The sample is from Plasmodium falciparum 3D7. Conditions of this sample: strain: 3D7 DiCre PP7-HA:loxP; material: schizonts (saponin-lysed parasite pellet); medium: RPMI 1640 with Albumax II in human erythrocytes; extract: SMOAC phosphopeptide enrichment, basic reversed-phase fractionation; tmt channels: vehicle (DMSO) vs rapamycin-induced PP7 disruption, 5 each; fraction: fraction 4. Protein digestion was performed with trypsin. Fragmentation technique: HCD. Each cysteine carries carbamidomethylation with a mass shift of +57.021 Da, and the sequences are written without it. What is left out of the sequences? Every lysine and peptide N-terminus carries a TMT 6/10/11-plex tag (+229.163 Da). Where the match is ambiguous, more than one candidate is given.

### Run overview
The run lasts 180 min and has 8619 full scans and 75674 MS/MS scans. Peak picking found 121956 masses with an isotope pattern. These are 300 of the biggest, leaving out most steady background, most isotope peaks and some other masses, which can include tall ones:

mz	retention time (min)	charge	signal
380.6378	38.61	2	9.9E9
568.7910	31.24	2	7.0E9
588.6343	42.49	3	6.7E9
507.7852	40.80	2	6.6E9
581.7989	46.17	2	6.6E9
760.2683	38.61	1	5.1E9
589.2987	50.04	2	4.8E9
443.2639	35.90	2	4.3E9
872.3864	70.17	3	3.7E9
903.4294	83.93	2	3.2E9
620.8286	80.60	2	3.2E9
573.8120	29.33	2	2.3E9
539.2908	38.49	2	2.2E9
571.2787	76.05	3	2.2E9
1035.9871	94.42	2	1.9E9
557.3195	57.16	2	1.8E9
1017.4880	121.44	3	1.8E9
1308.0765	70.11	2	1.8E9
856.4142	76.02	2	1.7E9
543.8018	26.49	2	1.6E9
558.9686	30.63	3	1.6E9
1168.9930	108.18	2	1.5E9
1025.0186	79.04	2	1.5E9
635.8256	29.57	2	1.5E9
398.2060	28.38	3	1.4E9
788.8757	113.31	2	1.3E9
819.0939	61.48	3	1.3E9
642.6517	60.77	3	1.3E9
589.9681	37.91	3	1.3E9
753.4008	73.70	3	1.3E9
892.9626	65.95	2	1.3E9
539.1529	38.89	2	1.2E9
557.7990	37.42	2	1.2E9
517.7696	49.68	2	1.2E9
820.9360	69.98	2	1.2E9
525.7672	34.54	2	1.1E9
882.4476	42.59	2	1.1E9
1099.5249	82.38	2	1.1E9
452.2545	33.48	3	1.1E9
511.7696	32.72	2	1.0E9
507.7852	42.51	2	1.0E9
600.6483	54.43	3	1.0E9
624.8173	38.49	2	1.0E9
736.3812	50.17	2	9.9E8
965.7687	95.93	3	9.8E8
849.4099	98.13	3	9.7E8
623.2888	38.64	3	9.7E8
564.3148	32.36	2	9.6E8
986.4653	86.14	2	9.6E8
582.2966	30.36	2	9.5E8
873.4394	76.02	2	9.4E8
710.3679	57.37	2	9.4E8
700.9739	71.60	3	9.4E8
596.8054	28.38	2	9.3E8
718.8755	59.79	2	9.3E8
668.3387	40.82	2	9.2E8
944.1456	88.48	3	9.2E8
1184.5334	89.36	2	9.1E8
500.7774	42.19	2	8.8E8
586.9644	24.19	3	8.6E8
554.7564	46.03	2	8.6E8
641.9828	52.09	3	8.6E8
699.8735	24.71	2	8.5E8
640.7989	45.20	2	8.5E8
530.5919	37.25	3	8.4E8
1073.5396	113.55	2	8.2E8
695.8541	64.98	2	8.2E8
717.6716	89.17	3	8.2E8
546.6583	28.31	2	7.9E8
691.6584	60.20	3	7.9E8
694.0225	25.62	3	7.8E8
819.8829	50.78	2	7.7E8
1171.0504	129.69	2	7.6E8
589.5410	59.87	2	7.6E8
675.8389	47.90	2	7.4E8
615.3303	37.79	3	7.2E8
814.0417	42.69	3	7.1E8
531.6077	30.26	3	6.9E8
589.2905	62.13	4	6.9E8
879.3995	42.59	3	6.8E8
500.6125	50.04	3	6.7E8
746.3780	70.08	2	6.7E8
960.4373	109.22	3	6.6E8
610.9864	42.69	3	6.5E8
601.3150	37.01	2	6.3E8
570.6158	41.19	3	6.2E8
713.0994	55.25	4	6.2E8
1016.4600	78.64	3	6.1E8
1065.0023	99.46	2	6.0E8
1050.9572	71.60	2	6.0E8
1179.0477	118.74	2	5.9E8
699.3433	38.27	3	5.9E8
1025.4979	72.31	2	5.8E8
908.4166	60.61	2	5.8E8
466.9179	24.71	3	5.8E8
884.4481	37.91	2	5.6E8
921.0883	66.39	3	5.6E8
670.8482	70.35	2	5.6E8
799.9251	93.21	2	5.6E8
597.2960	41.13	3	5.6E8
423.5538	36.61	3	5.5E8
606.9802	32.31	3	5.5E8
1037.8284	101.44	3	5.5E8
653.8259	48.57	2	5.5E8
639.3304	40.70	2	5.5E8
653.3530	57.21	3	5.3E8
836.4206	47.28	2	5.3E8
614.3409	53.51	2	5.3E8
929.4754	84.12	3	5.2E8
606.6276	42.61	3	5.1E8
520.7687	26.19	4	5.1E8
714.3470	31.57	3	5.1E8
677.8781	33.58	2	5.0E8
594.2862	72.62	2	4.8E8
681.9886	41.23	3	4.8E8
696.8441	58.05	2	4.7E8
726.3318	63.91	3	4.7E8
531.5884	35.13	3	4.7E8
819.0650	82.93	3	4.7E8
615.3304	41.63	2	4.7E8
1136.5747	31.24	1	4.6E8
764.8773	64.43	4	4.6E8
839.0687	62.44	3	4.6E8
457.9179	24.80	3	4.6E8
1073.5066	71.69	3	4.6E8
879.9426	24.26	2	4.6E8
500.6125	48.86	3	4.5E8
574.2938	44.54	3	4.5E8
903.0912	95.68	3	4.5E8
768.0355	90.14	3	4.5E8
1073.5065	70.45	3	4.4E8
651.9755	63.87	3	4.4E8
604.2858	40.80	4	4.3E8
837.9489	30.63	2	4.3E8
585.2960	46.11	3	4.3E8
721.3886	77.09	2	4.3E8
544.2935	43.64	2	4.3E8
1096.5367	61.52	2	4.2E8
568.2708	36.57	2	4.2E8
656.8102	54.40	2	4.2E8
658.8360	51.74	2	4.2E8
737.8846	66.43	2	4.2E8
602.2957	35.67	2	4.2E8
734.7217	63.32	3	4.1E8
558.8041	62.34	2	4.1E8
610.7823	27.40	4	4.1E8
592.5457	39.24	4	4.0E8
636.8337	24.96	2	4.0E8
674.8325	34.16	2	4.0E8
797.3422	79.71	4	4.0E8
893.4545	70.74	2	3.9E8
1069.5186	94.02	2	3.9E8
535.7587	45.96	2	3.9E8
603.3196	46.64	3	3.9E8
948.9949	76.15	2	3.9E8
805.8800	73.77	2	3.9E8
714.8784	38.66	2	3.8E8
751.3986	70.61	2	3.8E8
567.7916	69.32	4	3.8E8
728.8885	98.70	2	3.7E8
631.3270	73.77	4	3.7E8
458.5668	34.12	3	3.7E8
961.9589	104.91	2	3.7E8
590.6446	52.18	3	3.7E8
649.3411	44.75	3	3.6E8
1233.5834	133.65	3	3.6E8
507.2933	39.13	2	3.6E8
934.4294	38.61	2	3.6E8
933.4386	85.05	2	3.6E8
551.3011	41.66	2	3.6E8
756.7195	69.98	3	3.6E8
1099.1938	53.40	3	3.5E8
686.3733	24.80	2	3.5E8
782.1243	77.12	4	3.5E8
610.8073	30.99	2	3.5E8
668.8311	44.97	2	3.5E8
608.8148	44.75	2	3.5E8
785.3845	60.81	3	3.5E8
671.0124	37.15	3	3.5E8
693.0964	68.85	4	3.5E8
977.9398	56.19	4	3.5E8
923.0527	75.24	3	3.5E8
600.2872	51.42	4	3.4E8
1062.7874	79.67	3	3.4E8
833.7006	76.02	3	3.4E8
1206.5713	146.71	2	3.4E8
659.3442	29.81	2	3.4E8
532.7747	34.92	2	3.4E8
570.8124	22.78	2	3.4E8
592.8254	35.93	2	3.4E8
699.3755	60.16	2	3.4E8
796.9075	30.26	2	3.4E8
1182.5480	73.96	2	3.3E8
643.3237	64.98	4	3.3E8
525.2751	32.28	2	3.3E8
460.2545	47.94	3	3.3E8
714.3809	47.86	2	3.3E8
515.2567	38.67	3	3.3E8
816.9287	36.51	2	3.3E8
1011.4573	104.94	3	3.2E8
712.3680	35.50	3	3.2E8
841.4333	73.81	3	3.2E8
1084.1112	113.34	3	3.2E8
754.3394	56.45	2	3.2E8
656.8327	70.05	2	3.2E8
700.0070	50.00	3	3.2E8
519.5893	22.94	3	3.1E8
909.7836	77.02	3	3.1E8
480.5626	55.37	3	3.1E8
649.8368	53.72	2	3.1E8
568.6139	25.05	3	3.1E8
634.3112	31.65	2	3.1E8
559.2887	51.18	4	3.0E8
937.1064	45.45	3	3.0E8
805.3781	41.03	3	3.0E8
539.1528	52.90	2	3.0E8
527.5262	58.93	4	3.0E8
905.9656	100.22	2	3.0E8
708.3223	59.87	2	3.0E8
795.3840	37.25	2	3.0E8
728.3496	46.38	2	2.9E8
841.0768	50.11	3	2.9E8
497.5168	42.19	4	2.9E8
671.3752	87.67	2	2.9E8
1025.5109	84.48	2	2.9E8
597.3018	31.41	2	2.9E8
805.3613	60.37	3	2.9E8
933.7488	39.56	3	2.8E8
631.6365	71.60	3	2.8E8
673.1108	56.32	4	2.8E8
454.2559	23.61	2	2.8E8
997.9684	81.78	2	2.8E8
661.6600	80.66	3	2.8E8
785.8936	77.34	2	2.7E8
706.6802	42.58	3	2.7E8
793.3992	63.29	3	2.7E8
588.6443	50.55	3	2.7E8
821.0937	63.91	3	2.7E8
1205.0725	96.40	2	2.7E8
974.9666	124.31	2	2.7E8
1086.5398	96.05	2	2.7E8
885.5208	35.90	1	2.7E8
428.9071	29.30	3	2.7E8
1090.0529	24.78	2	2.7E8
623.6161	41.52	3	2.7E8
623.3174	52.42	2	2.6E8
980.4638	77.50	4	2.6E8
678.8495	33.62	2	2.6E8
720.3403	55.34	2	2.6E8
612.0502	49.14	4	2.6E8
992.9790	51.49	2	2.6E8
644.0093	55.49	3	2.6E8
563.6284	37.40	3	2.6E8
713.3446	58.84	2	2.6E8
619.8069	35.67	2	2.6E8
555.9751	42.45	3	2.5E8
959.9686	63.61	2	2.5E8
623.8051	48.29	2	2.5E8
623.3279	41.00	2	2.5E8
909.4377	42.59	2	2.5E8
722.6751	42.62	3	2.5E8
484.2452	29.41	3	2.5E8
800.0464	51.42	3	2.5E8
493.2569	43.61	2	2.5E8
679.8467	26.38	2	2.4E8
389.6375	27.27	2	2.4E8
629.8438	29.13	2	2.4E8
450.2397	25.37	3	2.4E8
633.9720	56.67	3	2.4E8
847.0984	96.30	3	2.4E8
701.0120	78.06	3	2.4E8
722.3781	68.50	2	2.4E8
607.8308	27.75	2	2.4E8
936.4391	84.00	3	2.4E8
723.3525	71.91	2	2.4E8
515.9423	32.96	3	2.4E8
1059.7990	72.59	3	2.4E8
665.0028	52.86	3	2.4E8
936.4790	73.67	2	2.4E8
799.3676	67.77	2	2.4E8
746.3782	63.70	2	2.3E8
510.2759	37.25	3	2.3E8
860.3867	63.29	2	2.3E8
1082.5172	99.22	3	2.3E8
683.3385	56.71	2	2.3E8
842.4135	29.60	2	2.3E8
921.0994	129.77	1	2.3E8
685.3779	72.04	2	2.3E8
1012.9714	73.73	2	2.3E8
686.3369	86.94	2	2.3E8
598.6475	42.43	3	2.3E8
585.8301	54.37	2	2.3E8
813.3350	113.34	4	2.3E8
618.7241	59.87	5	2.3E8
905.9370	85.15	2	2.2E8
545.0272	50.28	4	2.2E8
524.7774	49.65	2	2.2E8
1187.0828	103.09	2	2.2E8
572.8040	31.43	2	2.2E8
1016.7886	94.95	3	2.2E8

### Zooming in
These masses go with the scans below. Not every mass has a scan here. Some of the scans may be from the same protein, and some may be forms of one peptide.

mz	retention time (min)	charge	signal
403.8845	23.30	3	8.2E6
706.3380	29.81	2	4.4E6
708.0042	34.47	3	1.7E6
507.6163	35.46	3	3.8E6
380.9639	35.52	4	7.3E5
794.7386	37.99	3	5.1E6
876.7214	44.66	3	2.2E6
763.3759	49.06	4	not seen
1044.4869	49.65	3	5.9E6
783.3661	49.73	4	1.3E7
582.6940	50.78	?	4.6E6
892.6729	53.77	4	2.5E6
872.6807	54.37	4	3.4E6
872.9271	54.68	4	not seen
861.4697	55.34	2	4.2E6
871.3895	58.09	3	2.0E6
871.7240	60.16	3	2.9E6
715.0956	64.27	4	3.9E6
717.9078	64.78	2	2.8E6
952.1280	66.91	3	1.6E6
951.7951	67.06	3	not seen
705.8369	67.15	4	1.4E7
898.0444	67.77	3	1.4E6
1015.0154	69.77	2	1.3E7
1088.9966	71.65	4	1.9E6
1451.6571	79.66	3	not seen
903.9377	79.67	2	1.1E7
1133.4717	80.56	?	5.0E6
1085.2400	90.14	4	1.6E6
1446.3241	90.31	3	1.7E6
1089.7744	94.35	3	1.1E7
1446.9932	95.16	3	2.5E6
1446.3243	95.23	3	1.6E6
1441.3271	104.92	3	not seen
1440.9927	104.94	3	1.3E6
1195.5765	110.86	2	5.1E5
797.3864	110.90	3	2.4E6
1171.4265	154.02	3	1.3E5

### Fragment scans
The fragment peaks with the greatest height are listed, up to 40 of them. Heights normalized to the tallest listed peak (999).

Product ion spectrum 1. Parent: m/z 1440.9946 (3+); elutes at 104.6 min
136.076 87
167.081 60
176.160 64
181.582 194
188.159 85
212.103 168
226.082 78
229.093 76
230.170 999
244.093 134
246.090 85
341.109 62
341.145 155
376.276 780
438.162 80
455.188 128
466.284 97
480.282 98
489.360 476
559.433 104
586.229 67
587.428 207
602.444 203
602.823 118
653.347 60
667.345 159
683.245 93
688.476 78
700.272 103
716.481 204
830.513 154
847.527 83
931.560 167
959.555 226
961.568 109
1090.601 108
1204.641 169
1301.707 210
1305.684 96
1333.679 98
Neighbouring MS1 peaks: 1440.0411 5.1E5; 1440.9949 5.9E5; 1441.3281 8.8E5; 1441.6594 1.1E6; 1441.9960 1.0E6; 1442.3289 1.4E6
Labelled peaks: 376.28 (y_1 +K), 489.36 (y_2 +I), 602.44 (y_3 +I), 847.53 (y_5 +MN), 961.57 (y_6 +N), 1301.71 (y_9 +PNE), 587.43 (b_1 +K), 830.51 (b_3 +EN), 959.56 (b_4 +E), 480.28 (b_4++), 1090.60 (b_5 +M), 1204.64 (b_6 +N), 602.82 (b_6++), 1333.68 (b_7 +E), 667.35 (b_7++), 559.43 (a_1), 688.48 (a_2), 931.56 (a_4), 1305.68 (a_7), 212.10 (int PN), 226.08 (int EN-H2O), 229.09 (int NN), 244.09 (int EN), 246.09 (int MN), 341.15 (int PNE), 455.19 (int PNEN), 586.23 (int PNENM), 700.27 (int PNENMN), 136.08 (Y immonium), 230.17 (cleaved tag)
Peptide: KENEMNEANNNEDNYS[Phospho]DENNIPNENMNIIK
Match probability: 0.80
Could also be: KENEMNEANNNEDNY[Phospho]SDENNIPNENMNIIK [0.10]

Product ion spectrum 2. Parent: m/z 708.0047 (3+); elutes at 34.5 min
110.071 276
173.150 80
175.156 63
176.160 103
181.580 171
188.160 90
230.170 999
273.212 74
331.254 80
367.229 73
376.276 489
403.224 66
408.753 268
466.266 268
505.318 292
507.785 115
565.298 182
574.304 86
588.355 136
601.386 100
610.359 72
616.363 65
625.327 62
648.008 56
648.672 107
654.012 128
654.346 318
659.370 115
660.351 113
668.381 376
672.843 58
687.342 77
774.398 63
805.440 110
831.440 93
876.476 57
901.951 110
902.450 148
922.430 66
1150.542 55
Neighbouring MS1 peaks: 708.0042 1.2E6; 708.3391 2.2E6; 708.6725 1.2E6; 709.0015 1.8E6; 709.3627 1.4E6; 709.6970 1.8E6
Labelled peaks: 376.28 (y_1 +K), 505.32 (y_2 +E), 408.75 (b_3++ +KND), 466.27 (b_4++ +D), 588.36 (y_3-CH4SO), 831.44 (y_5-CH4SO), 507.79 (b_5-H3PO4++), 565.30 (b_6-H3PO4++), 230.17 (cleaved tag)
Peptide: KNDDT[Phospho]DNEM[Oxidation]EK
Match probability: 0.99

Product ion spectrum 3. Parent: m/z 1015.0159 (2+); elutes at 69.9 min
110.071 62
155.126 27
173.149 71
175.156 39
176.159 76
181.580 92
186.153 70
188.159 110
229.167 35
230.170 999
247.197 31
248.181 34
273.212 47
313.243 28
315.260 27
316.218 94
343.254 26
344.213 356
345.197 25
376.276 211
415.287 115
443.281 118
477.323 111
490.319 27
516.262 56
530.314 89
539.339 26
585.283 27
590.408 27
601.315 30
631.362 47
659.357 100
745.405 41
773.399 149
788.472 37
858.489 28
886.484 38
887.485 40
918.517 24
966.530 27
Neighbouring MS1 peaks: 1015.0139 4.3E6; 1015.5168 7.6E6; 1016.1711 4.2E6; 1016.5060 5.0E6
Labelled peaks: 376.28 (y_1 +K), 477.32 (y_2 +T), 590.41 (y_3 +I), 344.21 (b_1 +N), 443.28 (b_2 +V), 530.31 (b_3 +S), 659.36 (b_4 +E), 773.40 (b_5 +N), 886.48 (b_6 +I), 788.47 (y_5-H3PO4), 316.22 (a_1), 415.29 (a_2), 631.36 (a_4), 745.41 (a_5), 858.49 (a_6), 230.17 (cleaved tag), 887.49 (b_6 13C)
Peptide: NVSENIQEES[Phospho]ITK
Match probability: 0.99

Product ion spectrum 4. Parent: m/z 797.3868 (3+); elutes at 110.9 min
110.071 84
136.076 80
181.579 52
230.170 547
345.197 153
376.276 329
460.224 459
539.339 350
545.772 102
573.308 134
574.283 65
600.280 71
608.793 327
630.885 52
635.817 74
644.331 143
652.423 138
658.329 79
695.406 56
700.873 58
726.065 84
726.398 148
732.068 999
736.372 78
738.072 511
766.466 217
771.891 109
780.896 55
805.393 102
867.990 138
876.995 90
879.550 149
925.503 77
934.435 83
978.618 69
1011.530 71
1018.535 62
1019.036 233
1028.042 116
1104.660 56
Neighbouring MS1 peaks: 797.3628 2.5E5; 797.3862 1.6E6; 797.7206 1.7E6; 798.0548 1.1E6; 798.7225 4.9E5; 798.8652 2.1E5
Labelled peaks: 376.28 (y_1 +K), 539.34 (y_2 +Y), 652.42 (y_3 +I), 766.47 (y_4 +N), 879.55 (y_5 +L), 978.62 (y_6 +V), 345.20 (b_1 +D), 460.22 (b_2 +D), 573.31 (b_3 +L), 736.37 (b_4 +Y), 1104.66 (y_8-H3PO4), 630.89 (y_9-H3PO4++), 695.41 (y_10-H3PO4++), 805.39 (b_5-H3PO4), 934.44 (b_6-H3PO4), 545.77 (b_7-H3PO4++), 574.28 (b_8-H3PO4++), 136.08 (Y immonium), 230.17 (cleaved tag)
Peptide: DDLYS[Phospho]ERGS[Phospho]VLNIYK
Match probability: 0.99

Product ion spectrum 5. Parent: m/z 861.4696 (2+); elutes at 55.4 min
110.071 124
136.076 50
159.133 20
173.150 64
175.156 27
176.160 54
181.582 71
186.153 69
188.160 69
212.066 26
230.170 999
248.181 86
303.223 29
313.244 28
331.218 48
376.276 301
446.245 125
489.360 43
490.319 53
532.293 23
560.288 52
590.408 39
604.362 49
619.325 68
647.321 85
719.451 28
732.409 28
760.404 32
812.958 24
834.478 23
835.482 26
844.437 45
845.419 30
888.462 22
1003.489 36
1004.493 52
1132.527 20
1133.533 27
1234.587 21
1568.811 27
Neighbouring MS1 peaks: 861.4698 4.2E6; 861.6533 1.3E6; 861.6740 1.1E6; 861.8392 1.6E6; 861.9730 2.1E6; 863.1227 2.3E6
Labelled peaks: 376.28 (y_1 +K), 489.36 (y_2 +L), 590.41 (y_3 +T), 719.45 (y_4 +E), 834.48 (y_5 +D), 331.22 (b_1 +T), 446.25 (b_2 +D), 560.29 (b_3 +N), 647.32 (b_4 +S), 760.40 (b_5 +I), 888.46 (b_6 +Q), 1003.49 (b_7 +D), 1132.53 (b_8 +E), 303.22 (a_1), 532.29 (a_3), 619.33 (a_4), 732.41 (a_5), 230.17 (cleaved tag), 1133.53 (b_8 13C)
Peptide: TDNSIQDETLK
Match probability: 0.99

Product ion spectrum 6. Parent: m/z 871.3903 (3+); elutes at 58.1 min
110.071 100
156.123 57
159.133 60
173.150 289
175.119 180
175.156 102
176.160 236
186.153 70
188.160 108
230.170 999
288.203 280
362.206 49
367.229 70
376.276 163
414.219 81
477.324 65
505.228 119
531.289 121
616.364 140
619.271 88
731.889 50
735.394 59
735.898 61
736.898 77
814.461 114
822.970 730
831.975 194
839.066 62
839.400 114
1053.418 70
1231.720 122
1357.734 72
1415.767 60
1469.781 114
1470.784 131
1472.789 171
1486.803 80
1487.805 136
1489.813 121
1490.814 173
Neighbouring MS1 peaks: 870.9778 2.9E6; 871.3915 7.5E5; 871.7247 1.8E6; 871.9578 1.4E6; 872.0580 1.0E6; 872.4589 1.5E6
Labelled peaks: 376.28 (y_1 +K), 477.32 (y_2 +T), 505.23 (b_2 +CD), 619.27 (b_3 +N), 1053.42 (b_7), 362.21 (a_1), 230.17 (cleaved tag)
Peptide: CDNMSTDNLSQMGS[Phospho]RETK
Match probability: 0.60
Could also be: CDNMSTDNLS[Phospho]QMGSRETK [0.25]

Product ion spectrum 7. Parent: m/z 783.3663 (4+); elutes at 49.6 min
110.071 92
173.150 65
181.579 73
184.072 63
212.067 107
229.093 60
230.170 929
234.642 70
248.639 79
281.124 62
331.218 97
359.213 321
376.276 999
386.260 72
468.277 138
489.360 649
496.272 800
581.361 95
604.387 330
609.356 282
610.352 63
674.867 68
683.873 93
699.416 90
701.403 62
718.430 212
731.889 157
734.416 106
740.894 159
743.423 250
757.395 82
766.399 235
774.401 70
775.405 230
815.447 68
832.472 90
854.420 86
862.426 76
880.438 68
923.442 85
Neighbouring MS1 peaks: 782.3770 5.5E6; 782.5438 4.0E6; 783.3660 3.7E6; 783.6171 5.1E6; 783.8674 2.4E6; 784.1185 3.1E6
Labelled peaks: 376.28 (y_1 +K), 489.36 (y_2 +L), 604.39 (y_3 +D), 718.43 (y_4 +N), 832.47 (y_5 +N), 359.21 (b_1 +E), 496.27 (b_2 +H), 248.64 (b_2++), 609.36 (b_3 +I), 701.40 (y_4-NH3), 815.45 (y_5-NH3), 880.44 (b_6-H3PO4), 683.87 (b_8-H3PO4++), 740.89 (b_9-H3PO4++), 331.22 (a_1), 468.28 (a_2), 581.36 (a_3), 229.09 (int NN), 110.07 (H immonium), 230.17 (cleaved tag)
Peptide: EHIS[Phospho]SDKENS[Phospho]PNNNNNNDLK
Match probability: 0.60
Could also be: EHISS[Phospho]DKENS[Phospho]PNNNNNNDLK [0.40]

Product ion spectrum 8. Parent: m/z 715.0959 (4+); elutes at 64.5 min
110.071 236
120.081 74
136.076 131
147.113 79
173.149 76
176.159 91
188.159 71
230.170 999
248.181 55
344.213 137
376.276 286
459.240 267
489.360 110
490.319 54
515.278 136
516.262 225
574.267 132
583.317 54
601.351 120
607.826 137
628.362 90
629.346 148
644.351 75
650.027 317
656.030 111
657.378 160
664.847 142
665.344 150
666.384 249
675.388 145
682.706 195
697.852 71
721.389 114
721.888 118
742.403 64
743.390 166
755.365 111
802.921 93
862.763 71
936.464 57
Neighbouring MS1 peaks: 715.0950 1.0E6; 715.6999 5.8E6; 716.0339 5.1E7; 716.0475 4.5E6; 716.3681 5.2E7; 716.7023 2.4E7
Labelled peaks: 376.28 (y_1 +K), 490.32 (y_2 +N), 607.83 (y_8++), 664.85 (y_9++ +N), 721.39 (y_10++ +L), 802.92 (y_11++ +Y), 344.21 (b_1 +N), 459.24 (b_2 +N[Deamidated]), 516.26 (b_3 +G), 629.35 (b_4 +I), 743.39 (b_5 +N), 601.35 (y_3-H2O), 110.07 (H immonium), 136.08 (Y immonium), 230.17 (cleaved tag), 665.34 (y_9++ 13C), 721.89 (y_10++ 13C)
Peptide: NN[Deamidated]GINIS[Phospho]NDYLNNTSHRENK isolated at M+1
Match probability: 0.85

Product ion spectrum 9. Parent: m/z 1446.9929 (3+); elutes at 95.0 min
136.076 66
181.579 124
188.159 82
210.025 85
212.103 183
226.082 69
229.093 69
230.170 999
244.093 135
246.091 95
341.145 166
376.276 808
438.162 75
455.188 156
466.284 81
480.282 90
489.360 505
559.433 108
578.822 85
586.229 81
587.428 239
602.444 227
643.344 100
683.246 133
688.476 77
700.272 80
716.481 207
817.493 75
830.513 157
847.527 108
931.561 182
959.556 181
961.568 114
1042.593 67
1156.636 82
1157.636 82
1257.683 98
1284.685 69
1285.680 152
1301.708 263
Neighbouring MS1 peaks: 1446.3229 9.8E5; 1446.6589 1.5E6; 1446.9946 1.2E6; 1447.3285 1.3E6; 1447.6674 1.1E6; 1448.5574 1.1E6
Labelled peaks: 376.28 (y_1 +K), 489.36 (y_2 +I), 602.44 (y_3 +I), 847.53 (y_5 +MN), 961.57 (y_6 +N), 1301.71 (y_9 +PNE), 587.43 (b_1 +K), 830.51 (b_3 +EN), 959.56 (b_4 +E), 480.28 (b_4++), 1284.69 (y_9-NH3), 1042.59 (b_5-CH4SO), 1156.64 (b_6-CH4SO), 1285.68 (b_7-CH4SO), 559.43 (a_1), 688.48 (a_2), 931.56 (a_4), 212.10 (int PN), 226.08 (int EN-H2O), 229.09 (int NN), 244.09 (int EN), 246.09 (int NM), 341.15 (int PNE), 455.19 (int PNEN), 586.23 (int PNENM), 700.27 (int PNENMN), 136.08 (Y immonium), 230.17 (cleaved tag), 1157.64 (b_6-CH4SO 13C)
Peptide: KENEM[Oxidation]NEANNNEDNYS[Phospho]DENNIPNENMNIIK isolated at M+2
Match probability: 0.80
Could also be: KENEM[Oxidation]NEANNNEDNY[Phospho]SDENNIPNENMNIIK isolated at M+2 [0.05]

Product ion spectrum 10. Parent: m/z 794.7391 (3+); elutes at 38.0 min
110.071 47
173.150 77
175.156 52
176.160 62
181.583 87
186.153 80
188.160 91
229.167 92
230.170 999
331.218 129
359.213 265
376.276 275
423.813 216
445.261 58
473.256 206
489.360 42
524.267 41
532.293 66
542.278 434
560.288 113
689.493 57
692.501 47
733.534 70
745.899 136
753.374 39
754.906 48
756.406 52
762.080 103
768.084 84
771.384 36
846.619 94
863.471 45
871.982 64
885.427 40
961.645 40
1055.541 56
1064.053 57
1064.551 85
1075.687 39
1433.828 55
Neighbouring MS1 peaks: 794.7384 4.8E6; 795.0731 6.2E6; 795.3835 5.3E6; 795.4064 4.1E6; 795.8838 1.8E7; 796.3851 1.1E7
Labelled peaks: 376.28 (y_1 +K), 733.53 (y_2 +K), 846.62 (y_3 +L), 423.81 (y_3++), 961.65 (y_4 +D), 1075.69 (y_5 +N), 871.98 (y_11++), 359.21 (b_1 +E), 473.26 (b_2 +N), 863.47 (y_11-NH3++), 542.28 (b_3-H3PO4), 753.37 (b_5-H3PO4), 331.22 (a_1), 445.26 (a_2), 762.08 (parent-H3PO4+++), 230.17 (cleaved tag)
Peptide: ENS[Phospho]PNNNNNNDLKK
Match probability: 0.99

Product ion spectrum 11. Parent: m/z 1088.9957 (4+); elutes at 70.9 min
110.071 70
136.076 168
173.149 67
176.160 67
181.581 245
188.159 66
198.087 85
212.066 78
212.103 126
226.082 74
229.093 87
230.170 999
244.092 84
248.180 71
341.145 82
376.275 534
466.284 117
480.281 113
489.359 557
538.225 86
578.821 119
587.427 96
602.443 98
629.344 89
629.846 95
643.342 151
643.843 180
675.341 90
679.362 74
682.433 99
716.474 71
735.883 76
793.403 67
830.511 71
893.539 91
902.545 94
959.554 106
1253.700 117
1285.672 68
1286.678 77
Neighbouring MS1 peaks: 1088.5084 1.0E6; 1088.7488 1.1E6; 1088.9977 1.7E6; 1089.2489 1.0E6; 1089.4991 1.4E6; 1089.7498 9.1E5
Labelled peaks: 376.28 (y_1 +K), 489.36 (y_2 +I), 602.44 (y_3 +I), 587.43 (b_1 +K), 716.47 (b_2 +E), 830.51 (b_3 +N), 959.55 (b_4 +E), 480.28 (b_4++), 675.34 (b_7++ +M[Oxidation]NE), 1253.70 (y_9-CH4SO), 1285.67 (b_7-CH4SO), 341.15 (int PNE), 136.08 (Y immonium), 230.17 (cleaved tag), 1286.68 (b_7-CH4SO 13C)
Peptide: KENEM[Oxidation]NEANNNEDNYS[Phospho]DENNIPNENM[Oxidation]NIIK
Match probability: 0.70
Could also be: KENEM[Oxidation]NEANNNEDNY[Phospho]SDENNIPNENM[Oxidation]NIIK [0.20]

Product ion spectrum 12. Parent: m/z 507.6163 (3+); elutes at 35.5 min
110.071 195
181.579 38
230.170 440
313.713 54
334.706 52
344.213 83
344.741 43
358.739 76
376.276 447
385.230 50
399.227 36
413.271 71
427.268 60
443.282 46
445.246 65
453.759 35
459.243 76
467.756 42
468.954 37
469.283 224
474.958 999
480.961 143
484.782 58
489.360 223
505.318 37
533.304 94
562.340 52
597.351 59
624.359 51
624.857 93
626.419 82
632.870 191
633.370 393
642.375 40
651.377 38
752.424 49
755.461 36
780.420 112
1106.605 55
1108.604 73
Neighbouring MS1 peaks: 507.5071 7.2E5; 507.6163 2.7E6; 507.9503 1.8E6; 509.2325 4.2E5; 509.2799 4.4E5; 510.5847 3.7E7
Labelled peaks: 376.28 (y_1 +K), 489.36 (y_2 +L), 626.42 (y_3 +H), 313.71 (y_3++), 755.46 (y_4 +E), 344.21 (b_1 +N), 443.28 (b_2 +V), 334.71 (b_4-H3PO4++), 399.23 (b_5-H3PO4++), 467.76 (b_6-H3PO4++), 474.96 (parent-H3PO4+++), 110.07 (H immonium), 230.17 (cleaved tag)
Peptide: NVS[Phospho]REHLK
Match probability: 0.99

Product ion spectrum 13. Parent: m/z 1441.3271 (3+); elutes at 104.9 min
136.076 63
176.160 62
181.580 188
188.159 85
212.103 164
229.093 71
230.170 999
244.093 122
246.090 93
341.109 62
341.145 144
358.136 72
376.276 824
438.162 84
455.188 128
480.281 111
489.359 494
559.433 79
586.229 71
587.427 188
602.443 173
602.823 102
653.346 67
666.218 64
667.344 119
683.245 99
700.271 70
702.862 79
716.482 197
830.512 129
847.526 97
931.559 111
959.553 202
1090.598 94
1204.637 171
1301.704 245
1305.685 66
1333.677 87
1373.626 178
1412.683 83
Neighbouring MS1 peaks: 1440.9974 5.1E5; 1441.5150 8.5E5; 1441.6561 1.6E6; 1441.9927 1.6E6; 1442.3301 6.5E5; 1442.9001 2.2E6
Labelled peaks: 376.28 (y_1 +K), 489.36 (y_2 +I), 602.44 (y_3 +I), 847.53 (y_5 +MN), 1301.70 (y_9), 587.43 (b_1 +K), 830.51 (b_3 +EN), 959.55 (b_4 +E), 480.28 (b_4++), 1090.60 (b_5 +M), 1204.64 (b_6 +N), 602.82 (b_6++), 1333.68 (b_7 +E), 667.34 (b_7++), 702.86 (b_8++ +A), 559.43 (a_1), 931.56 (a_4), 1305.69 (a_7), 212.10 (int PN), 229.09 (int NN), 244.09 (int EN), 246.09 (int MN), 341.15 (int PNE), 358.14 (int NNE), 455.19 (int PNEN), 586.23 (int PNENM), 700.27 (int PNENMN), 136.08 (Y immonium), 230.17 (cleaved tag)
Peptide: KENEMNEANNNEDNYS[Phospho]DENNIPNENMNIIK isolated at M+1
Match probability: 0.80
Could also be: KENEMNEANNNEDNY[Phospho]SDENNIPNENMNIIK isolated at M+1 [0.10]

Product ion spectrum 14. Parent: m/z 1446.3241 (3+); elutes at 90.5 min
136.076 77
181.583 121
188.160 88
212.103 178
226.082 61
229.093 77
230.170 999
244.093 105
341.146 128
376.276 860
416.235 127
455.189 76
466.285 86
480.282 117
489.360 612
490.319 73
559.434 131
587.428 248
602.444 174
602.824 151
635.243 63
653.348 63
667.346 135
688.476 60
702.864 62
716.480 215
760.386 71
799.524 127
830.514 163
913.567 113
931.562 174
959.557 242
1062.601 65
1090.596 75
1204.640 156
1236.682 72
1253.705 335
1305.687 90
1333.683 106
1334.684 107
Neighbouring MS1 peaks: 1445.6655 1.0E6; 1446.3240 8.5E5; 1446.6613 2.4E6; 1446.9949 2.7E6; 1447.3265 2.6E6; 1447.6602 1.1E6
Labelled peaks: 376.28 (y_1 +K), 489.36 (y_2 +I), 602.44 (y_3 +I), 587.43 (b_1 +K), 830.51 (b_3 +EN), 959.56 (b_4 +E), 480.28 (b_4++), 1090.60 (b_5 +M), 1204.64 (b_6 +N), 602.82 (b_6++), 1333.68 (b_7 +E), 667.35 (b_7++), 702.86 (b_8++ +A), 799.52 (y_5-CH4SO), 913.57 (y_6-CH4SO), 1253.71 (y_9-CH4SO), 559.43 (a_1), 688.48 (a_2), 931.56 (a_4), 1062.60 (a_5), 1305.69 (a_7), 212.10 (int PN), 226.08 (int EN-H2O), 229.09 (int NN), 244.09 (int EN), 341.15 (int PNE), 455.19 (int PNEN), 136.08 (Y immonium), 230.17 (cleaved tag), 1334.68 (b_7 13C)
Peptide: KENEMNEANNNEDNYS[Phospho]DENNIPNENM[Oxidation]NIIK
Match probability: 0.70
Could also be: KENEMNEANNNEDNY[Phospho]SDENNIPNENM[Oxidation]NIIK [0.20]

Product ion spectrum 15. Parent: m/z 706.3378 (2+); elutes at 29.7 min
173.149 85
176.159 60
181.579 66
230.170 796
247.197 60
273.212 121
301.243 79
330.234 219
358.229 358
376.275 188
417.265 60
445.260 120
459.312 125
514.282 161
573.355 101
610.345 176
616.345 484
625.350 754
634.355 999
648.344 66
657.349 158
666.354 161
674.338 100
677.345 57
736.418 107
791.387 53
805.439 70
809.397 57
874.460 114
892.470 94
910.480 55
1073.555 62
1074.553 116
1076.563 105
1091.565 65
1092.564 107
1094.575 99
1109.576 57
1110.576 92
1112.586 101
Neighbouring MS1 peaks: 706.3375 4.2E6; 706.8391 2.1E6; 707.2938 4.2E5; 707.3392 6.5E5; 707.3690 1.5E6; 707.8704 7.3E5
Labelled peaks: 376.28 (y_1 +K), 358.23 (b_1 +Q), 445.26 (b_2 +S), 459.31 (y_2-CH4SO), 573.36 (y_3-CH4SO), 736.42 (y_4-CH4SO), 514.28 (b_3-H3PO4), 677.35 (b_4-H3PO4), 791.39 (b_5-H3PO4), 330.23 (a_1), 417.27 (a_2), 657.35 (parent-H3PO4++), 674.34 (parent-CH4SO++), 230.17 (cleaved tag)
Peptide: QSS[Phospho]YNM[Oxidation]K
Match probability: 0.98

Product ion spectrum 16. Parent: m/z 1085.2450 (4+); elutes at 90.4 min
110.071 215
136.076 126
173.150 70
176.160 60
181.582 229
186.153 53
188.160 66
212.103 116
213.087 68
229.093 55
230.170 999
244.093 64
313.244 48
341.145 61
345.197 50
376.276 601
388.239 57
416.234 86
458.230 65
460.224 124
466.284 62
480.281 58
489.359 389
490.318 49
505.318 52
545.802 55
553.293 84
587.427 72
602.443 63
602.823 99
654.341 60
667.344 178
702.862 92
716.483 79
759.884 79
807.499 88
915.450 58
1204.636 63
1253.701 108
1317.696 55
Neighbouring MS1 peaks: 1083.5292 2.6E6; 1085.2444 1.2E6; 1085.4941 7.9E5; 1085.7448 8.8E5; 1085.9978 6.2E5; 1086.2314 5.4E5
Labelled peaks: 376.28 (y_1 +K), 489.36 (y_2 +I), 602.44 (y_3 +I), 1317.70 (y_9), 587.43 (b_1 +K), 480.28 (b_4++ +ENE), 545.80 (b_5++ +M), 1204.64 (b_6 +N), 602.82 (b_6++), 667.34 (b_7++ +E), 702.86 (b_8++ +A), 759.88 (b_9++ +N), 1253.70 (y_9-CH4SO), 341.15 (int PNE), 136.08 (Y immonium), 230.17 (cleaved tag)
Peptide: KENEMNEANNNEDNYS[Phospho]DENNIPNENM[Oxidation]NIIK isolated at M+1
Match probability: 0.40
Could also be: KENEMNEANNNEDNY[Phospho]SDENNIPNENM[Oxidation]NIIK isolated at M+1 [0.40]

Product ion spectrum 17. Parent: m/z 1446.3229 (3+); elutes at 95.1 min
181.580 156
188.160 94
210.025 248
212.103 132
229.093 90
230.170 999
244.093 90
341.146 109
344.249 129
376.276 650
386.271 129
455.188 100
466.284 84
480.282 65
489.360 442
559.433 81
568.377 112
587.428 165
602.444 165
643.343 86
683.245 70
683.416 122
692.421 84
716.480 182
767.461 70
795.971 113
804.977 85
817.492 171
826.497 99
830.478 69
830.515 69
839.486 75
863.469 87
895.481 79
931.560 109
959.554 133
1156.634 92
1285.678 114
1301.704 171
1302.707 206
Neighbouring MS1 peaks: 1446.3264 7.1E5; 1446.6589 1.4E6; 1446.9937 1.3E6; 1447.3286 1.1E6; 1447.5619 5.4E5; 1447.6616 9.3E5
Labelled peaks: 376.28 (y_1 +K), 489.36 (y_2 +I), 602.44 (y_3 +I), 1301.70 (y_9), 587.43 (b_1 +K), 830.52 (b_3 +EN), 959.55 (b_4 +E), 480.28 (b_4++), 1156.63 (b_6-CH4SO), 1285.68 (b_7-CH4SO), 559.43 (a_1), 931.56 (a_4), 341.15 (int PNE), 455.19 (int PNEN), 230.17 (cleaved tag), 1302.71 (y_9 13C)
Peptide: KENEM[Oxidation]NEANNNEDNYS[Phospho]DENNIPNENMNIIK
Match probability: 0.80
Could also be: KENEM[Oxidation]NEANNNEDNY[Phospho]SDENNIPNENMNIIK [0.10]

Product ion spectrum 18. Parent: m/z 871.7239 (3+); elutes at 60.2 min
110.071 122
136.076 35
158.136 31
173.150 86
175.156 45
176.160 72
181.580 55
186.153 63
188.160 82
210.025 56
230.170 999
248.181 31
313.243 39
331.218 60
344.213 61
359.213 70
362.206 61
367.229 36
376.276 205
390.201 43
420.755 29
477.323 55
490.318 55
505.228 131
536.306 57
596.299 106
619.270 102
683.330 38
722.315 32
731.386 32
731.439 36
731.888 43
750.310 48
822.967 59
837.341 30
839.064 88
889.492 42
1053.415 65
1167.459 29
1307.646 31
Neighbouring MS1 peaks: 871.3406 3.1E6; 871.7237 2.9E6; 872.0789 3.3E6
Labelled peaks: 376.28 (y_1 +K), 477.32 (y_2 +T), 390.20 (b_1 +C), 505.23 (b_2 +D), 619.27 (b_3 +N), 750.31 (b_4 +M), 837.34 (b_5 +S), 1053.42 (b_7 +TD), 1167.46 (b_8 +N), 889.49 (y_6-NH3), 731.39 (y_11-H3PO4++), 362.21 (a_1), 722.32 (a_4), 230.17 (cleaved tag), 731.89 (y_11-H3PO4++ 13C)
Peptide: CDNMSTDNLS[Phospho]QMGSRETK isolated at M+1
Match probability: 0.55
Could also be: CDNMSTDNLSQMGS[Phospho]RETK isolated at M+1 [0.40]

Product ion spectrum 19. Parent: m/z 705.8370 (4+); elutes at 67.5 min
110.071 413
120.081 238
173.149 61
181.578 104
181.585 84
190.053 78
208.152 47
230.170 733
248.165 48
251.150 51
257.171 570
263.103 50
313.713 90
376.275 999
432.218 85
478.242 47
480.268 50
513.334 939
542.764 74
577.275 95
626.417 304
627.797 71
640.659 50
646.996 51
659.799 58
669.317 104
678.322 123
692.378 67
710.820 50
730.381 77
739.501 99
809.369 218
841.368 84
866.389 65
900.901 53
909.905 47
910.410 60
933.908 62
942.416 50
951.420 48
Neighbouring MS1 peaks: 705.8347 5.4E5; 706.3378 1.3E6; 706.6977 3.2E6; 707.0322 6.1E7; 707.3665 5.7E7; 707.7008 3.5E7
Labelled peaks: 376.28 (y_1 +K), 513.33 (y_2 +H), 257.17 (y_2++), 626.42 (y_3 +I), 313.71 (y_3++), 739.50 (y_4 +L), 659.80 (b_9-H3PO4++), 841.37 (b_12-H3PO4++), 251.15 (int IH), 263.10 (int FD), 110.07 (H immonium), 120.08 (F immonium), 230.17 (cleaved tag)
Peptide: M[Oxidation]RNEENES[Phospho]TTFDNSTLIHK
Match probability: 0.40
Could also be: M[Oxidation]RNEENEST[Phospho]TFDNSTLIHK [0.35]; M[Oxidation]RNEENESTT[Phospho]FDNSTLIHK [0.10]

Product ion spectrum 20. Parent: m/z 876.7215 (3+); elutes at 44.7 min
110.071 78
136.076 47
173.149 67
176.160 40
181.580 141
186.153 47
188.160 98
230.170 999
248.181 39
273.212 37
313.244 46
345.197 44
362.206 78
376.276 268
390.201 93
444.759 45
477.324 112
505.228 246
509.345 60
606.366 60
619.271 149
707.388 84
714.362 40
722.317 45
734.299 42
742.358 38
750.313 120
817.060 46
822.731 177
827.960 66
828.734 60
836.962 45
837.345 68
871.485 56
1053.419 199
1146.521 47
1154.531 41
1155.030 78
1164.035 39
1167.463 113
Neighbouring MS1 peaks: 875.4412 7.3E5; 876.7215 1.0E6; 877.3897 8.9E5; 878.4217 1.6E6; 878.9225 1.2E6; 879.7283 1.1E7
Labelled peaks: 376.28 (y_1 +K), 477.32 (y_2 +T), 606.37 (y_3 +E), 390.20 (b_1 +C), 505.23 (b_2 +D), 619.27 (b_3 +N), 750.31 (b_4 +M), 837.35 (b_5 +S), 1053.42 (b_7 +TD), 1167.46 (b_8 +N), 444.76 (y_6-H3PO4++), 362.21 (a_1), 722.32 (a_4), 230.17 (cleaved tag)
Peptide: CDNMSTDNLSQM[Oxidation]GS[Phospho]RETK
Match probability: 0.80
Could also be: CDNMSTDNLS[Phospho]QM[Oxidation]GSRETK [0.15]

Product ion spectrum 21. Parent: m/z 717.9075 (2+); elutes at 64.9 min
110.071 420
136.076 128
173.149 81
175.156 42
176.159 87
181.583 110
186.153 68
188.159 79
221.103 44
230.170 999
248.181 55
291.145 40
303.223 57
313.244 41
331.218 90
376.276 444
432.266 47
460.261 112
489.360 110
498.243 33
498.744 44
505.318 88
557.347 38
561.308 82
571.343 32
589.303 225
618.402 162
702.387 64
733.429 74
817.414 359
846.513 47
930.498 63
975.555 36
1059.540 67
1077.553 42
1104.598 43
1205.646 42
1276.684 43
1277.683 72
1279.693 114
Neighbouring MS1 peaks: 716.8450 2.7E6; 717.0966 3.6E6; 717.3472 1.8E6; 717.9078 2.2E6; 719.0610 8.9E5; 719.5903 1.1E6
Labelled peaks: 376.28 (y_1 +K), 505.32 (y_2 +E), 618.40 (y_3 +L), 733.43 (y_4 +D), 846.51 (y_5 +I), 975.56 (y_6 +E), 1104.60 (y_7 +E), 331.22 (b_1 +T), 460.26 (b_2 +E), 589.30 (b_3 +E), 702.39 (b_4 +I), 817.41 (b_5 +D), 930.50 (b_6 +L), 1059.54 (b_7 +E), 303.22 (a_1), 432.27 (a_2), 561.31 (a_3), 230.17 (cleaved tag)
Peptide: TEEIDLEK
Match probability: 0.99

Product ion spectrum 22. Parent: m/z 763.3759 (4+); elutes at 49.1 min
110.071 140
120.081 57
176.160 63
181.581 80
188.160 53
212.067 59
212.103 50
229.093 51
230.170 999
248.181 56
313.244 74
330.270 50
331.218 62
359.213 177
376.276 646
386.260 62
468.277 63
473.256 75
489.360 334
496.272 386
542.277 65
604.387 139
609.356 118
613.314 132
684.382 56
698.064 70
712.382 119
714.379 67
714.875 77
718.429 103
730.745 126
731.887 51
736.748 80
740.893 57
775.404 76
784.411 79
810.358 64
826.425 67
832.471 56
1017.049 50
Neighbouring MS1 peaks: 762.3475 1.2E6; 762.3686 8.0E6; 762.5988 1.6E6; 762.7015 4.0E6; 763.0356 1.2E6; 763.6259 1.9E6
Labelled peaks: 376.28 (y_1 +K), 489.36 (y_2 +L), 604.39 (y_3 +D), 718.43 (y_4 +N), 832.47 (y_5 +N), 359.21 (b_1 +E), 496.27 (b_2 +H), 609.36 (b_3 +I), 740.89 (b_9-H3PO4++), 784.41 (b_10-H3PO4++), 331.22 (a_1), 468.28 (a_2), 212.10 (int PN), 229.09 (int NN), 110.07 (H immonium), 230.17 (cleaved tag)
Peptide: EHISS[Phospho]DKENSPNNNNNNDLK
Match probability: 0.45
Could also be: EHIS[Phospho]SDKENSPNNNNNNDLK [0.40]; EHISSDKENS[Phospho]PNNNNNNDLK [0.15]

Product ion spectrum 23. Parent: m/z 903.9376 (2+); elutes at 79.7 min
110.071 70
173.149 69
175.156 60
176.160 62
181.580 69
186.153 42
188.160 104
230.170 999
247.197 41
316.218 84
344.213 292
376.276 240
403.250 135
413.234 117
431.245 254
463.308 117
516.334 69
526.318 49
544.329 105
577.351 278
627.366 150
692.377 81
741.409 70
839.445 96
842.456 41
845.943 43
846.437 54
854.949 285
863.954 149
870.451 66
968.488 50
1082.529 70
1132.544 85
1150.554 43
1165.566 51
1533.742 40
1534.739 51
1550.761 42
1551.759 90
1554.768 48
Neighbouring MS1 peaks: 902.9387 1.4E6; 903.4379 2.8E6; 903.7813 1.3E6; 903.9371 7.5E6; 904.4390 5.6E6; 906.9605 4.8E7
Labelled peaks: 376.28 (y_1 +K), 463.31 (y_2 +S), 577.35 (y_3 +N), 692.38 (y_4 +D), 839.45 (y_5 +F), 968.49 (y_6 +E), 1082.53 (y_7 +N), 344.21 (b_1 +N), 431.25 (b_2 +S), 544.33 (b_3 +L), 1165.57 (y_8-H3PO4), 413.23 (b_2-H2O), 526.32 (b_3-H2O), 627.37 (b_4-H3PO4), 741.41 (b_5-H3PO4), 870.45 (b_6-H3PO4), 1132.54 (b_8-H3PO4), 316.22 (a_1), 403.25 (a_2), 516.33 (a_3), 854.95 (parent-H3PO4++), 230.17 (cleaved tag)
Peptide: NSLT[Phospho]NEFDNSK
Match probability: 0.99

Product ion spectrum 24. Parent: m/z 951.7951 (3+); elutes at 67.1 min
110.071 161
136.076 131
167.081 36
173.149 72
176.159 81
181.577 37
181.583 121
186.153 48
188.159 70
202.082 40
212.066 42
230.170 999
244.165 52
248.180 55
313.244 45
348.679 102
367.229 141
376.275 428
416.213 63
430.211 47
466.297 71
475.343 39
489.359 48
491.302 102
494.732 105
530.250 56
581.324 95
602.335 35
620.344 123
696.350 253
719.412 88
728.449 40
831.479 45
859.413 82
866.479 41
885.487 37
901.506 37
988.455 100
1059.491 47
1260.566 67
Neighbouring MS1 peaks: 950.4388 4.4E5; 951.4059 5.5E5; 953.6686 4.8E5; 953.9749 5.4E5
Labelled peaks: 376.28 (y_1 +K), 491.30 (y_2 +D), 620.34 (y_3 +E), 719.41 (y_4 +V), 866.48 (y_5 +F), 367.23 (b_1 +H), 466.30 (b_2 +V), 581.32 (b_3 +D), 696.35 (b_4 +D), 348.68 (b_4++), 859.41 (b_5 +Y), 430.21 (b_5++), 988.46 (b_6 +E), 494.73 (b_6++), 1059.49 (b_7 +A), 530.25 (b_7++), 1260.57 (b_9 +SN), 602.34 (y_3-H2O), 202.08 (int SN), 110.07 (H immonium), 136.08 (Y immonium), 230.17 (cleaved tag)
Peptide: HVDDYEASNVAQNNNSFVEDK
Match probability: 0.99

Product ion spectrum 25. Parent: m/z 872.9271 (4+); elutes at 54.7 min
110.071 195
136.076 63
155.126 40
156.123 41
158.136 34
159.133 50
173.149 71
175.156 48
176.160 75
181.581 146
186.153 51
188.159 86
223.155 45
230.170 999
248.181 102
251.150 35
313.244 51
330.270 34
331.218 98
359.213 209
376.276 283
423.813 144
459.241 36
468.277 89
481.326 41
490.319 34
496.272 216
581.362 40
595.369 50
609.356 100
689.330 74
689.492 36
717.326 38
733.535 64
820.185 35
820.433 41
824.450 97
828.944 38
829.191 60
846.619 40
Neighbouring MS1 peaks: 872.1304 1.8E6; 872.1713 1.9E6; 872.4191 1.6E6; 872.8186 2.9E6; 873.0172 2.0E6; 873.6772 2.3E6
Labelled peaks: 376.28 (y_1 +K), 733.54 (y_2 +K), 846.62 (y_3 +L), 423.81 (y_3++), 481.33 (y_4++ +D), 595.37 (y_6++ +NN), 359.21 (b_1 +E), 496.27 (b_2 +H), 609.36 (b_3 +I), 331.22 (a_1), 468.28 (a_2), 581.36 (a_3), 110.07 (H immonium), 230.17 (cleaved tag)
Peptide: EHISS[Phospho]DKENS[Phospho]PNNNN[Deamidated]NNDLKK
Match probability: 0.25
Could also be: EHISS[Phospho]DKENS[Phospho]PNNN[Deamidated]NNNDLKK [0.10]; EHISS[Phospho]DKENS[Phospho]PNN[Deamidated]NNNNDLKK [0.10]; EHISS[Phospho]DKENS[Phospho]PN[Deamidated]NNNNNDLKK [0.10]

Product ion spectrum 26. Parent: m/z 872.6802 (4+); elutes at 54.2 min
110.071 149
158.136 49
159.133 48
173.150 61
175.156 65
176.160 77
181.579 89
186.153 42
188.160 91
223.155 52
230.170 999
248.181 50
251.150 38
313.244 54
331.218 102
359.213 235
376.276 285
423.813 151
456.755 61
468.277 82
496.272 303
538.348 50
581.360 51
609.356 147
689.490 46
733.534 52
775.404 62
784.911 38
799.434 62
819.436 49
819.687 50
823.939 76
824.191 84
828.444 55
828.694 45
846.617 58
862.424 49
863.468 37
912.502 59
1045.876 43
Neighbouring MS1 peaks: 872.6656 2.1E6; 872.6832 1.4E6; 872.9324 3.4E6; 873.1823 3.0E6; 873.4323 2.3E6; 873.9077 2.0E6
Labelled peaks: 376.28 (y_1 +K), 733.53 (y_2 +K), 846.62 (y_3 +L), 423.81 (y_3++), 538.35 (y_5++ +ND), 359.21 (b_1 +E), 496.27 (b_2 +H), 609.36 (b_3 +I), 863.47 (y_11-NH3++), 331.22 (a_1), 468.28 (a_2), 581.36 (a_3), 223.16 (int HI-CO), 251.15 (int HI), 110.07 (H immonium), 230.17 (cleaved tag)
Peptide: EHISS[Phospho]DKENS[Phospho]PNNNNNNDLKK
Match probability: 0.45
Could also be: EHIS[Phospho]SDKENS[Phospho]PNNNNNNDLKK [0.35]; EHIS[Phospho]S[Phospho]DKENSPNNNNNNDLKK [0.10]

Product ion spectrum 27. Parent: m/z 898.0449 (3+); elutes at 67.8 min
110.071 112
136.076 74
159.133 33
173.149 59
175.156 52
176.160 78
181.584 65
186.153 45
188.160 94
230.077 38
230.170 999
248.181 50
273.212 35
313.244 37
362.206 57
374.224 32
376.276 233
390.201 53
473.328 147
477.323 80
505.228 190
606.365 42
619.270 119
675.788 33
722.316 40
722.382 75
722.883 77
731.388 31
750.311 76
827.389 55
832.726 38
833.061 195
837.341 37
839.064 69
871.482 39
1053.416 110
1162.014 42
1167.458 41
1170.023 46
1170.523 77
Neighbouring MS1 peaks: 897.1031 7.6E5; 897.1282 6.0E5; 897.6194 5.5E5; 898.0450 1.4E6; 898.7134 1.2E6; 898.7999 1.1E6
Labelled peaks: 376.28 (y_1 +K), 477.32 (y_2 +T), 606.37 (y_3 +E), 390.20 (b_1 +C), 505.23 (b_2 +D), 619.27 (b_3 +N), 750.31 (b_4 +M), 837.34 (b_5 +S), 1053.42 (b_7 +TD), 1167.46 (b_8 +N), 362.21 (a_1), 722.32 (a_4), 230.17 (cleaved tag)
Peptide: CDNMSTDNLS[Phospho]QMGS[Phospho]RETK
Match probability: 0.95

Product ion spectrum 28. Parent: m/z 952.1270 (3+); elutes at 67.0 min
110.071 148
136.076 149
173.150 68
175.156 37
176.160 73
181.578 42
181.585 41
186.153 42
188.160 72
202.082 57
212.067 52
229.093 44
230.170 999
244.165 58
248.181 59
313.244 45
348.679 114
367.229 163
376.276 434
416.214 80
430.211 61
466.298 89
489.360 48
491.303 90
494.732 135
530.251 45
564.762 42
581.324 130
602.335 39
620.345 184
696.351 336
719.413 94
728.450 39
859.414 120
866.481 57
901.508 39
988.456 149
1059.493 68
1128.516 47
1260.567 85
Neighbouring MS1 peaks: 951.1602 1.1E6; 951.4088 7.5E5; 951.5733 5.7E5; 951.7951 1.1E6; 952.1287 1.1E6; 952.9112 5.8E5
Labelled peaks: 376.28 (y_1 +K), 491.30 (y_2 +D), 620.35 (y_3 +E), 719.41 (y_4 +V), 866.48 (y_5 +F), 367.23 (b_1 +H), 466.30 (b_2 +V), 581.32 (b_3 +D), 696.35 (b_4 +D), 348.68 (b_4++), 859.41 (b_5 +Y), 430.21 (b_5++), 988.46 (b_6 +E), 494.73 (b_6++), 1059.49 (b_7 +A), 530.25 (b_7++), 1260.57 (b_9 +SN), 602.34 (y_3-H2O), 1128.52 (b_8-H2O), 564.76 (b_8-H2O++), 202.08 (int SN), 229.09 (int NN), 110.07 (H immonium), 136.08 (Y immonium), 230.17 (cleaved tag)
Peptide: HVDDYEASNVAQNNNSFVEDK isolated at M+1
Match probability: 0.90

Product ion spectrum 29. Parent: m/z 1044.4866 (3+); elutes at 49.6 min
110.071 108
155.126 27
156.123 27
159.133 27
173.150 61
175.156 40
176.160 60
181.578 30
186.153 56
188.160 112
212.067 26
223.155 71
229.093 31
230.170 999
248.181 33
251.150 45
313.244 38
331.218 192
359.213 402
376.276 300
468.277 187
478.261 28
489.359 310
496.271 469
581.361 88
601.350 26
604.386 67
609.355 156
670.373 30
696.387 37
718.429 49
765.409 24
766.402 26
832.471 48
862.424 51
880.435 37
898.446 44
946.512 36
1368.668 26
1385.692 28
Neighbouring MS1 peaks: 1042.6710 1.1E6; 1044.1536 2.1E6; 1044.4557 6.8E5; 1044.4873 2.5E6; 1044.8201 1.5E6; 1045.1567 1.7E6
Labelled peaks: 376.28 (y_1 +K), 489.36 (y_2 +L), 604.39 (y_3 +D), 718.43 (y_4 +N), 832.47 (y_5 +N), 946.51 (y_6 +N), 1385.69 (y_10), 359.21 (b_1 +E), 496.27 (b_2 +H), 609.36 (b_3 +I), 696.39 (b_4 +S), 1368.67 (y_10-NH3), 478.26 (b_2-H2O), 765.41 (b_5-H3PO4), 880.44 (b_6-H3PO4), 331.22 (a_1), 468.28 (a_2), 581.36 (a_3), 223.16 (int HI-CO), 229.09 (int NN), 251.15 (int HI), 601.35 (int KEN), 110.07 (H immonium), 230.17 (cleaved tag)
Peptide: EHISS[Phospho]DKENS[Phospho]PNNNNNNDLK isolated at M+1
Match probability: 0.95

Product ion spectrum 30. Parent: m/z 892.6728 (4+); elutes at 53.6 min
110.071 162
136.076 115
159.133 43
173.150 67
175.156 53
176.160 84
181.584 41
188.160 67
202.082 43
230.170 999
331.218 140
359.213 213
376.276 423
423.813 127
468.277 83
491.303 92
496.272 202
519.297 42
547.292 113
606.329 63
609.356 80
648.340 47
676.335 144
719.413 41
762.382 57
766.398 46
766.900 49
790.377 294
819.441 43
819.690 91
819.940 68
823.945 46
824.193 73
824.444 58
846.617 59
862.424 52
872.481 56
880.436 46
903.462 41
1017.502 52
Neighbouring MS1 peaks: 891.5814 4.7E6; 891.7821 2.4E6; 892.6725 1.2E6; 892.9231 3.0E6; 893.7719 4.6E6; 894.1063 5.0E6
Labelled peaks: 376.28 (y_1 +K), 846.62 (y_3 +LK), 423.81 (y_3++), 359.21 (b_1 +E), 496.27 (b_2 +H), 609.36 (b_3 +I), 331.22 (a_1), 468.28 (a_2), 110.07 (H immonium), 230.17 (cleaved tag)
Peptide: EHIS[Phospho]S[Phospho]DKENS[Phospho]PNNNNNNDLKK
Match probability: 0.30

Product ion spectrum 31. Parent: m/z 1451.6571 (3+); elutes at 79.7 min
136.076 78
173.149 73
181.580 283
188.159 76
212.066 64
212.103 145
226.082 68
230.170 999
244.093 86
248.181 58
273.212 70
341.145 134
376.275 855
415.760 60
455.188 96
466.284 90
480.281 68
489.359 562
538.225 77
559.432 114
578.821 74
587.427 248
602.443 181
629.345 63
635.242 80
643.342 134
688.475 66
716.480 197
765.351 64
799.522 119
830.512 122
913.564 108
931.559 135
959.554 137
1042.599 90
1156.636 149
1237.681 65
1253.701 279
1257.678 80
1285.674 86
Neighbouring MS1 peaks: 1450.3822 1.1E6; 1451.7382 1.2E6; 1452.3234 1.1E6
Labelled peaks: 376.28 (y_1 +K), 489.36 (y_2 +I), 602.44 (y_3 +I), 587.43 (b_1 +K), 830.51 (b_3 +EN), 415.76 (b_3++), 959.55 (b_4 +E), 480.28 (b_4++), 799.52 (y_5-CH4SO), 913.56 (y_6-CH4SO), 1253.70 (y_9-CH4SO), 1156.64 (b_6-CH4SO), 1285.67 (b_7-CH4SO), 559.43 (a_1), 688.48 (a_2), 931.56 (a_4), 212.10 (int PN), 226.08 (int EN-H2O), 244.09 (int EN), 341.15 (int PNE), 455.19 (int PNEN), 136.08 (Y immonium), 230.17 (cleaved tag)
Peptide: KENEM[Oxidation]NEANNNEDNYS[Phospho]DENNIPNENM[Oxidation]NIIK
Match probability: 0.50
Could also be: KENEM[Oxidation]NEANNNEDNY[Phospho]SDENNIPNENM[Oxidation]NIIK [0.05]

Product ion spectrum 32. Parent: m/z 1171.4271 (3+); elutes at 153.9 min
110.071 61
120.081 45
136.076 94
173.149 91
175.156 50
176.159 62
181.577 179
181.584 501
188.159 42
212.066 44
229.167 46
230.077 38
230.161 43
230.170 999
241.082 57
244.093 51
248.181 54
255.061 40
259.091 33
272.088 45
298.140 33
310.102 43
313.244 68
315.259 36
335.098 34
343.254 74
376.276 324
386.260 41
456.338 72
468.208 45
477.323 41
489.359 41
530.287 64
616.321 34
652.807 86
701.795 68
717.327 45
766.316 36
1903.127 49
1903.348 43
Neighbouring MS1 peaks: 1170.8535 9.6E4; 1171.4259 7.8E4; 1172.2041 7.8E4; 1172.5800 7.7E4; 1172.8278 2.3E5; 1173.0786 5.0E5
Labelled peaks: no ion series assigned
Peptide: not identified

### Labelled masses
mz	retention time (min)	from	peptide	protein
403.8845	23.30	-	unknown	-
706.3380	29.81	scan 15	QSS[Phospho]YNM[Oxidation]K	Uncharacterized protein (A0A5K1K933)
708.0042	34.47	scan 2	KNDDT[Phospho]DNEM[Oxidation]EK	Uncharacterized protein (A0A5K1K933)
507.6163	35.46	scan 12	NVS[Phospho]REHLK	Uncharacterized protein (A0A5K1K933)
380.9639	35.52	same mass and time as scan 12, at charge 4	NVS[Phospho]REHLK	Uncharacterized protein (A0A5K1K933)
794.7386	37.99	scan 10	ENS[Phospho]PNNNNNNDLKK	Uncharacterized protein (A0A5K1K933)
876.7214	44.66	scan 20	CDNMSTDNLSQM[Oxidation]GS[Phospho]RETK (site uncertain)	Uncharacterized protein (A0A5K1K933)
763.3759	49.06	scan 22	EHISS[Phospho]DKENSPNNNNNNDLK (site uncertain)	Uncharacterized protein (A0A5K1K933)
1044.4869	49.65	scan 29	EHISS[Phospho]DKENS[Phospho]PNNNNNNDLK isolated at M+1	Uncharacterized protein (A0A5K1K933)
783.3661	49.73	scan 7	EHIS[Phospho]SDKENS[Phospho]PNNNNNNDLK (site uncertain)	Uncharacterized protein (A0A5K1K933)
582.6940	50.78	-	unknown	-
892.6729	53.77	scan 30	EHIS[Phospho]S[Phospho]DKENS[Phospho]PNNNNNNDLKK (only a guess)	Uncharacterized protein (A0A5K1K933), if the peptide is right
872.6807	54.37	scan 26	EHISS[Phospho]DKENS[Phospho]PNNNNNNDLKK (site uncertain)	Uncharacterized protein (A0A5K1K933)
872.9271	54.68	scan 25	EHISS[Phospho]DKENS[Phospho]PNNNN[Deamidated]NNDLKK (only a guess)	Uncharacterized protein (A0A5K1K933), if the peptide is right
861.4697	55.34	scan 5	TDNSIQDETLK	Proliferation-associated protein 2g4, putative (Q8ILI2)
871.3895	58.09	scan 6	CDNMSTDNLSQMGS[Phospho]RETK (site uncertain)	Uncharacterized protein (A0A5K1K933)
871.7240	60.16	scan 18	CDNMSTDNLS[Phospho]QMGSRETK isolated at M+1 (site uncertain)	Uncharacterized protein (A0A5K1K933)
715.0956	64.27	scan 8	NN[Deamidated]GINIS[Phospho]NDYLNNTSHRENK isolated at M+1	Uncharacterized protein (A0A5K1K933)
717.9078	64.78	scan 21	TEEIDLEK	Proliferation-associated protein 2g4, putative (Q8ILI2)
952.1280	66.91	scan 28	HVDDYEASNVAQNNNSFVEDK isolated at M+1	Uncharacterized protein (A0A5K1K933)
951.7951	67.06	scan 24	HVDDYEASNVAQNNNSFVEDK	Uncharacterized protein (A0A5K1K933)
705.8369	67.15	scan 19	M[Oxidation]RNEENES[Phospho]TTFDNSTLIHK (site uncertain)	Uncharacterized protein (A0A5K1K933)
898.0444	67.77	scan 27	CDNMSTDNLS[Phospho]QMGS[Phospho]RETK	Uncharacterized protein (A0A5K1K933)
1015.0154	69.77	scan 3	NVSENIQEES[Phospho]ITK	Uncharacterized protein (A0A5K1K933)
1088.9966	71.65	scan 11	KENEM[Oxidation]NEANNNEDNYS[Phospho]DENNIPNENM[Oxidation]NIIK (site uncertain)	Uncharacterized protein (A0A5K1K933)
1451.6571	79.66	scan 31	KENEM[Oxidation]NEANNNEDNYS[Phospho]DENNIPNENM[Oxidation]NIIK (uncertain)	Uncharacterized protein (A0A5K1K933), if the peptide is right
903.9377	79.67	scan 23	NSLT[Phospho]NEFDNSK	Uncharacterized protein (A0A5K1K933)
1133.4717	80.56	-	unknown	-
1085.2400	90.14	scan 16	KENEMNEANNNEDNYS[Phospho]DENNIPNENM[Oxidation]NIIK isolated at M+1 (only a guess)	Uncharacterized protein (A0A5K1K933), if the peptide is right
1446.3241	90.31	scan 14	KENEMNEANNNEDNYS[Phospho]DENNIPNENM[Oxidation]NIIK (site uncertain)	Uncharacterized protein (A0A5K1K933)
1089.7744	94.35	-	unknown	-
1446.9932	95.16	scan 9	KENEM[Oxidation]NEANNNEDNYS[Phospho]DENNIPNENMNIIK isolated at M+2 (site uncertain)	Uncharacterized protein (A0A5K1K933)
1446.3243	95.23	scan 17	KENEM[Oxidation]NEANNNEDNYS[Phospho]DENNIPNENMNIIK (site uncertain)	Uncharacterized protein (A0A5K1K933)
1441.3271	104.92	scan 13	KENEMNEANNNEDNYS[Phospho]DENNIPNENMNIIK isolated at M+1 (site uncertain)	Uncharacterized protein (A0A5K1K933)
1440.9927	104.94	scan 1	KENEMNEANNNEDNYS[Phospho]DENNIPNENMNIIK (site uncertain)	Uncharacterized protein (A0A5K1K933)
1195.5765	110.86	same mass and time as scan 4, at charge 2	DDLYS[Phospho]ERGS[Phospho]VLNIYK	Uncharacterized protein (A0A5K1K933)
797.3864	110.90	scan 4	DDLYS[Phospho]ERGS[Phospho]VLNIYK	Uncharacterized protein (A0A5K1K933)
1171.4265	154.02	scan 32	unknown	-

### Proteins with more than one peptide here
- Scans 1, 2, 3, 4, 6, 7, 8, 9, 10, 11, 12, 13, 14, 15, 17, 18, 19, 20, 22, 23, 24, 26, 27, 28 and 29: 14 peptides of Uncharacterized protein (PF3D7_1366300, A0A5K1K933). These scans cover residues 38-44, 406-439, 863-892, 2322-2336, 2525-2552, 3272-3289, 3536-3546, 3565-3583, 3784-3804 and 3858-3868 of its 4136 residues. Scans 16, 25, 30 and 31 may belong here too.
- Scans 5 and 21: 2 peptides of Proliferation-associated protein 2g4, putative (PF3D7_1428300, Q8ILI2). These scans cover residues 9-16 and 341-351 of its 377 residues.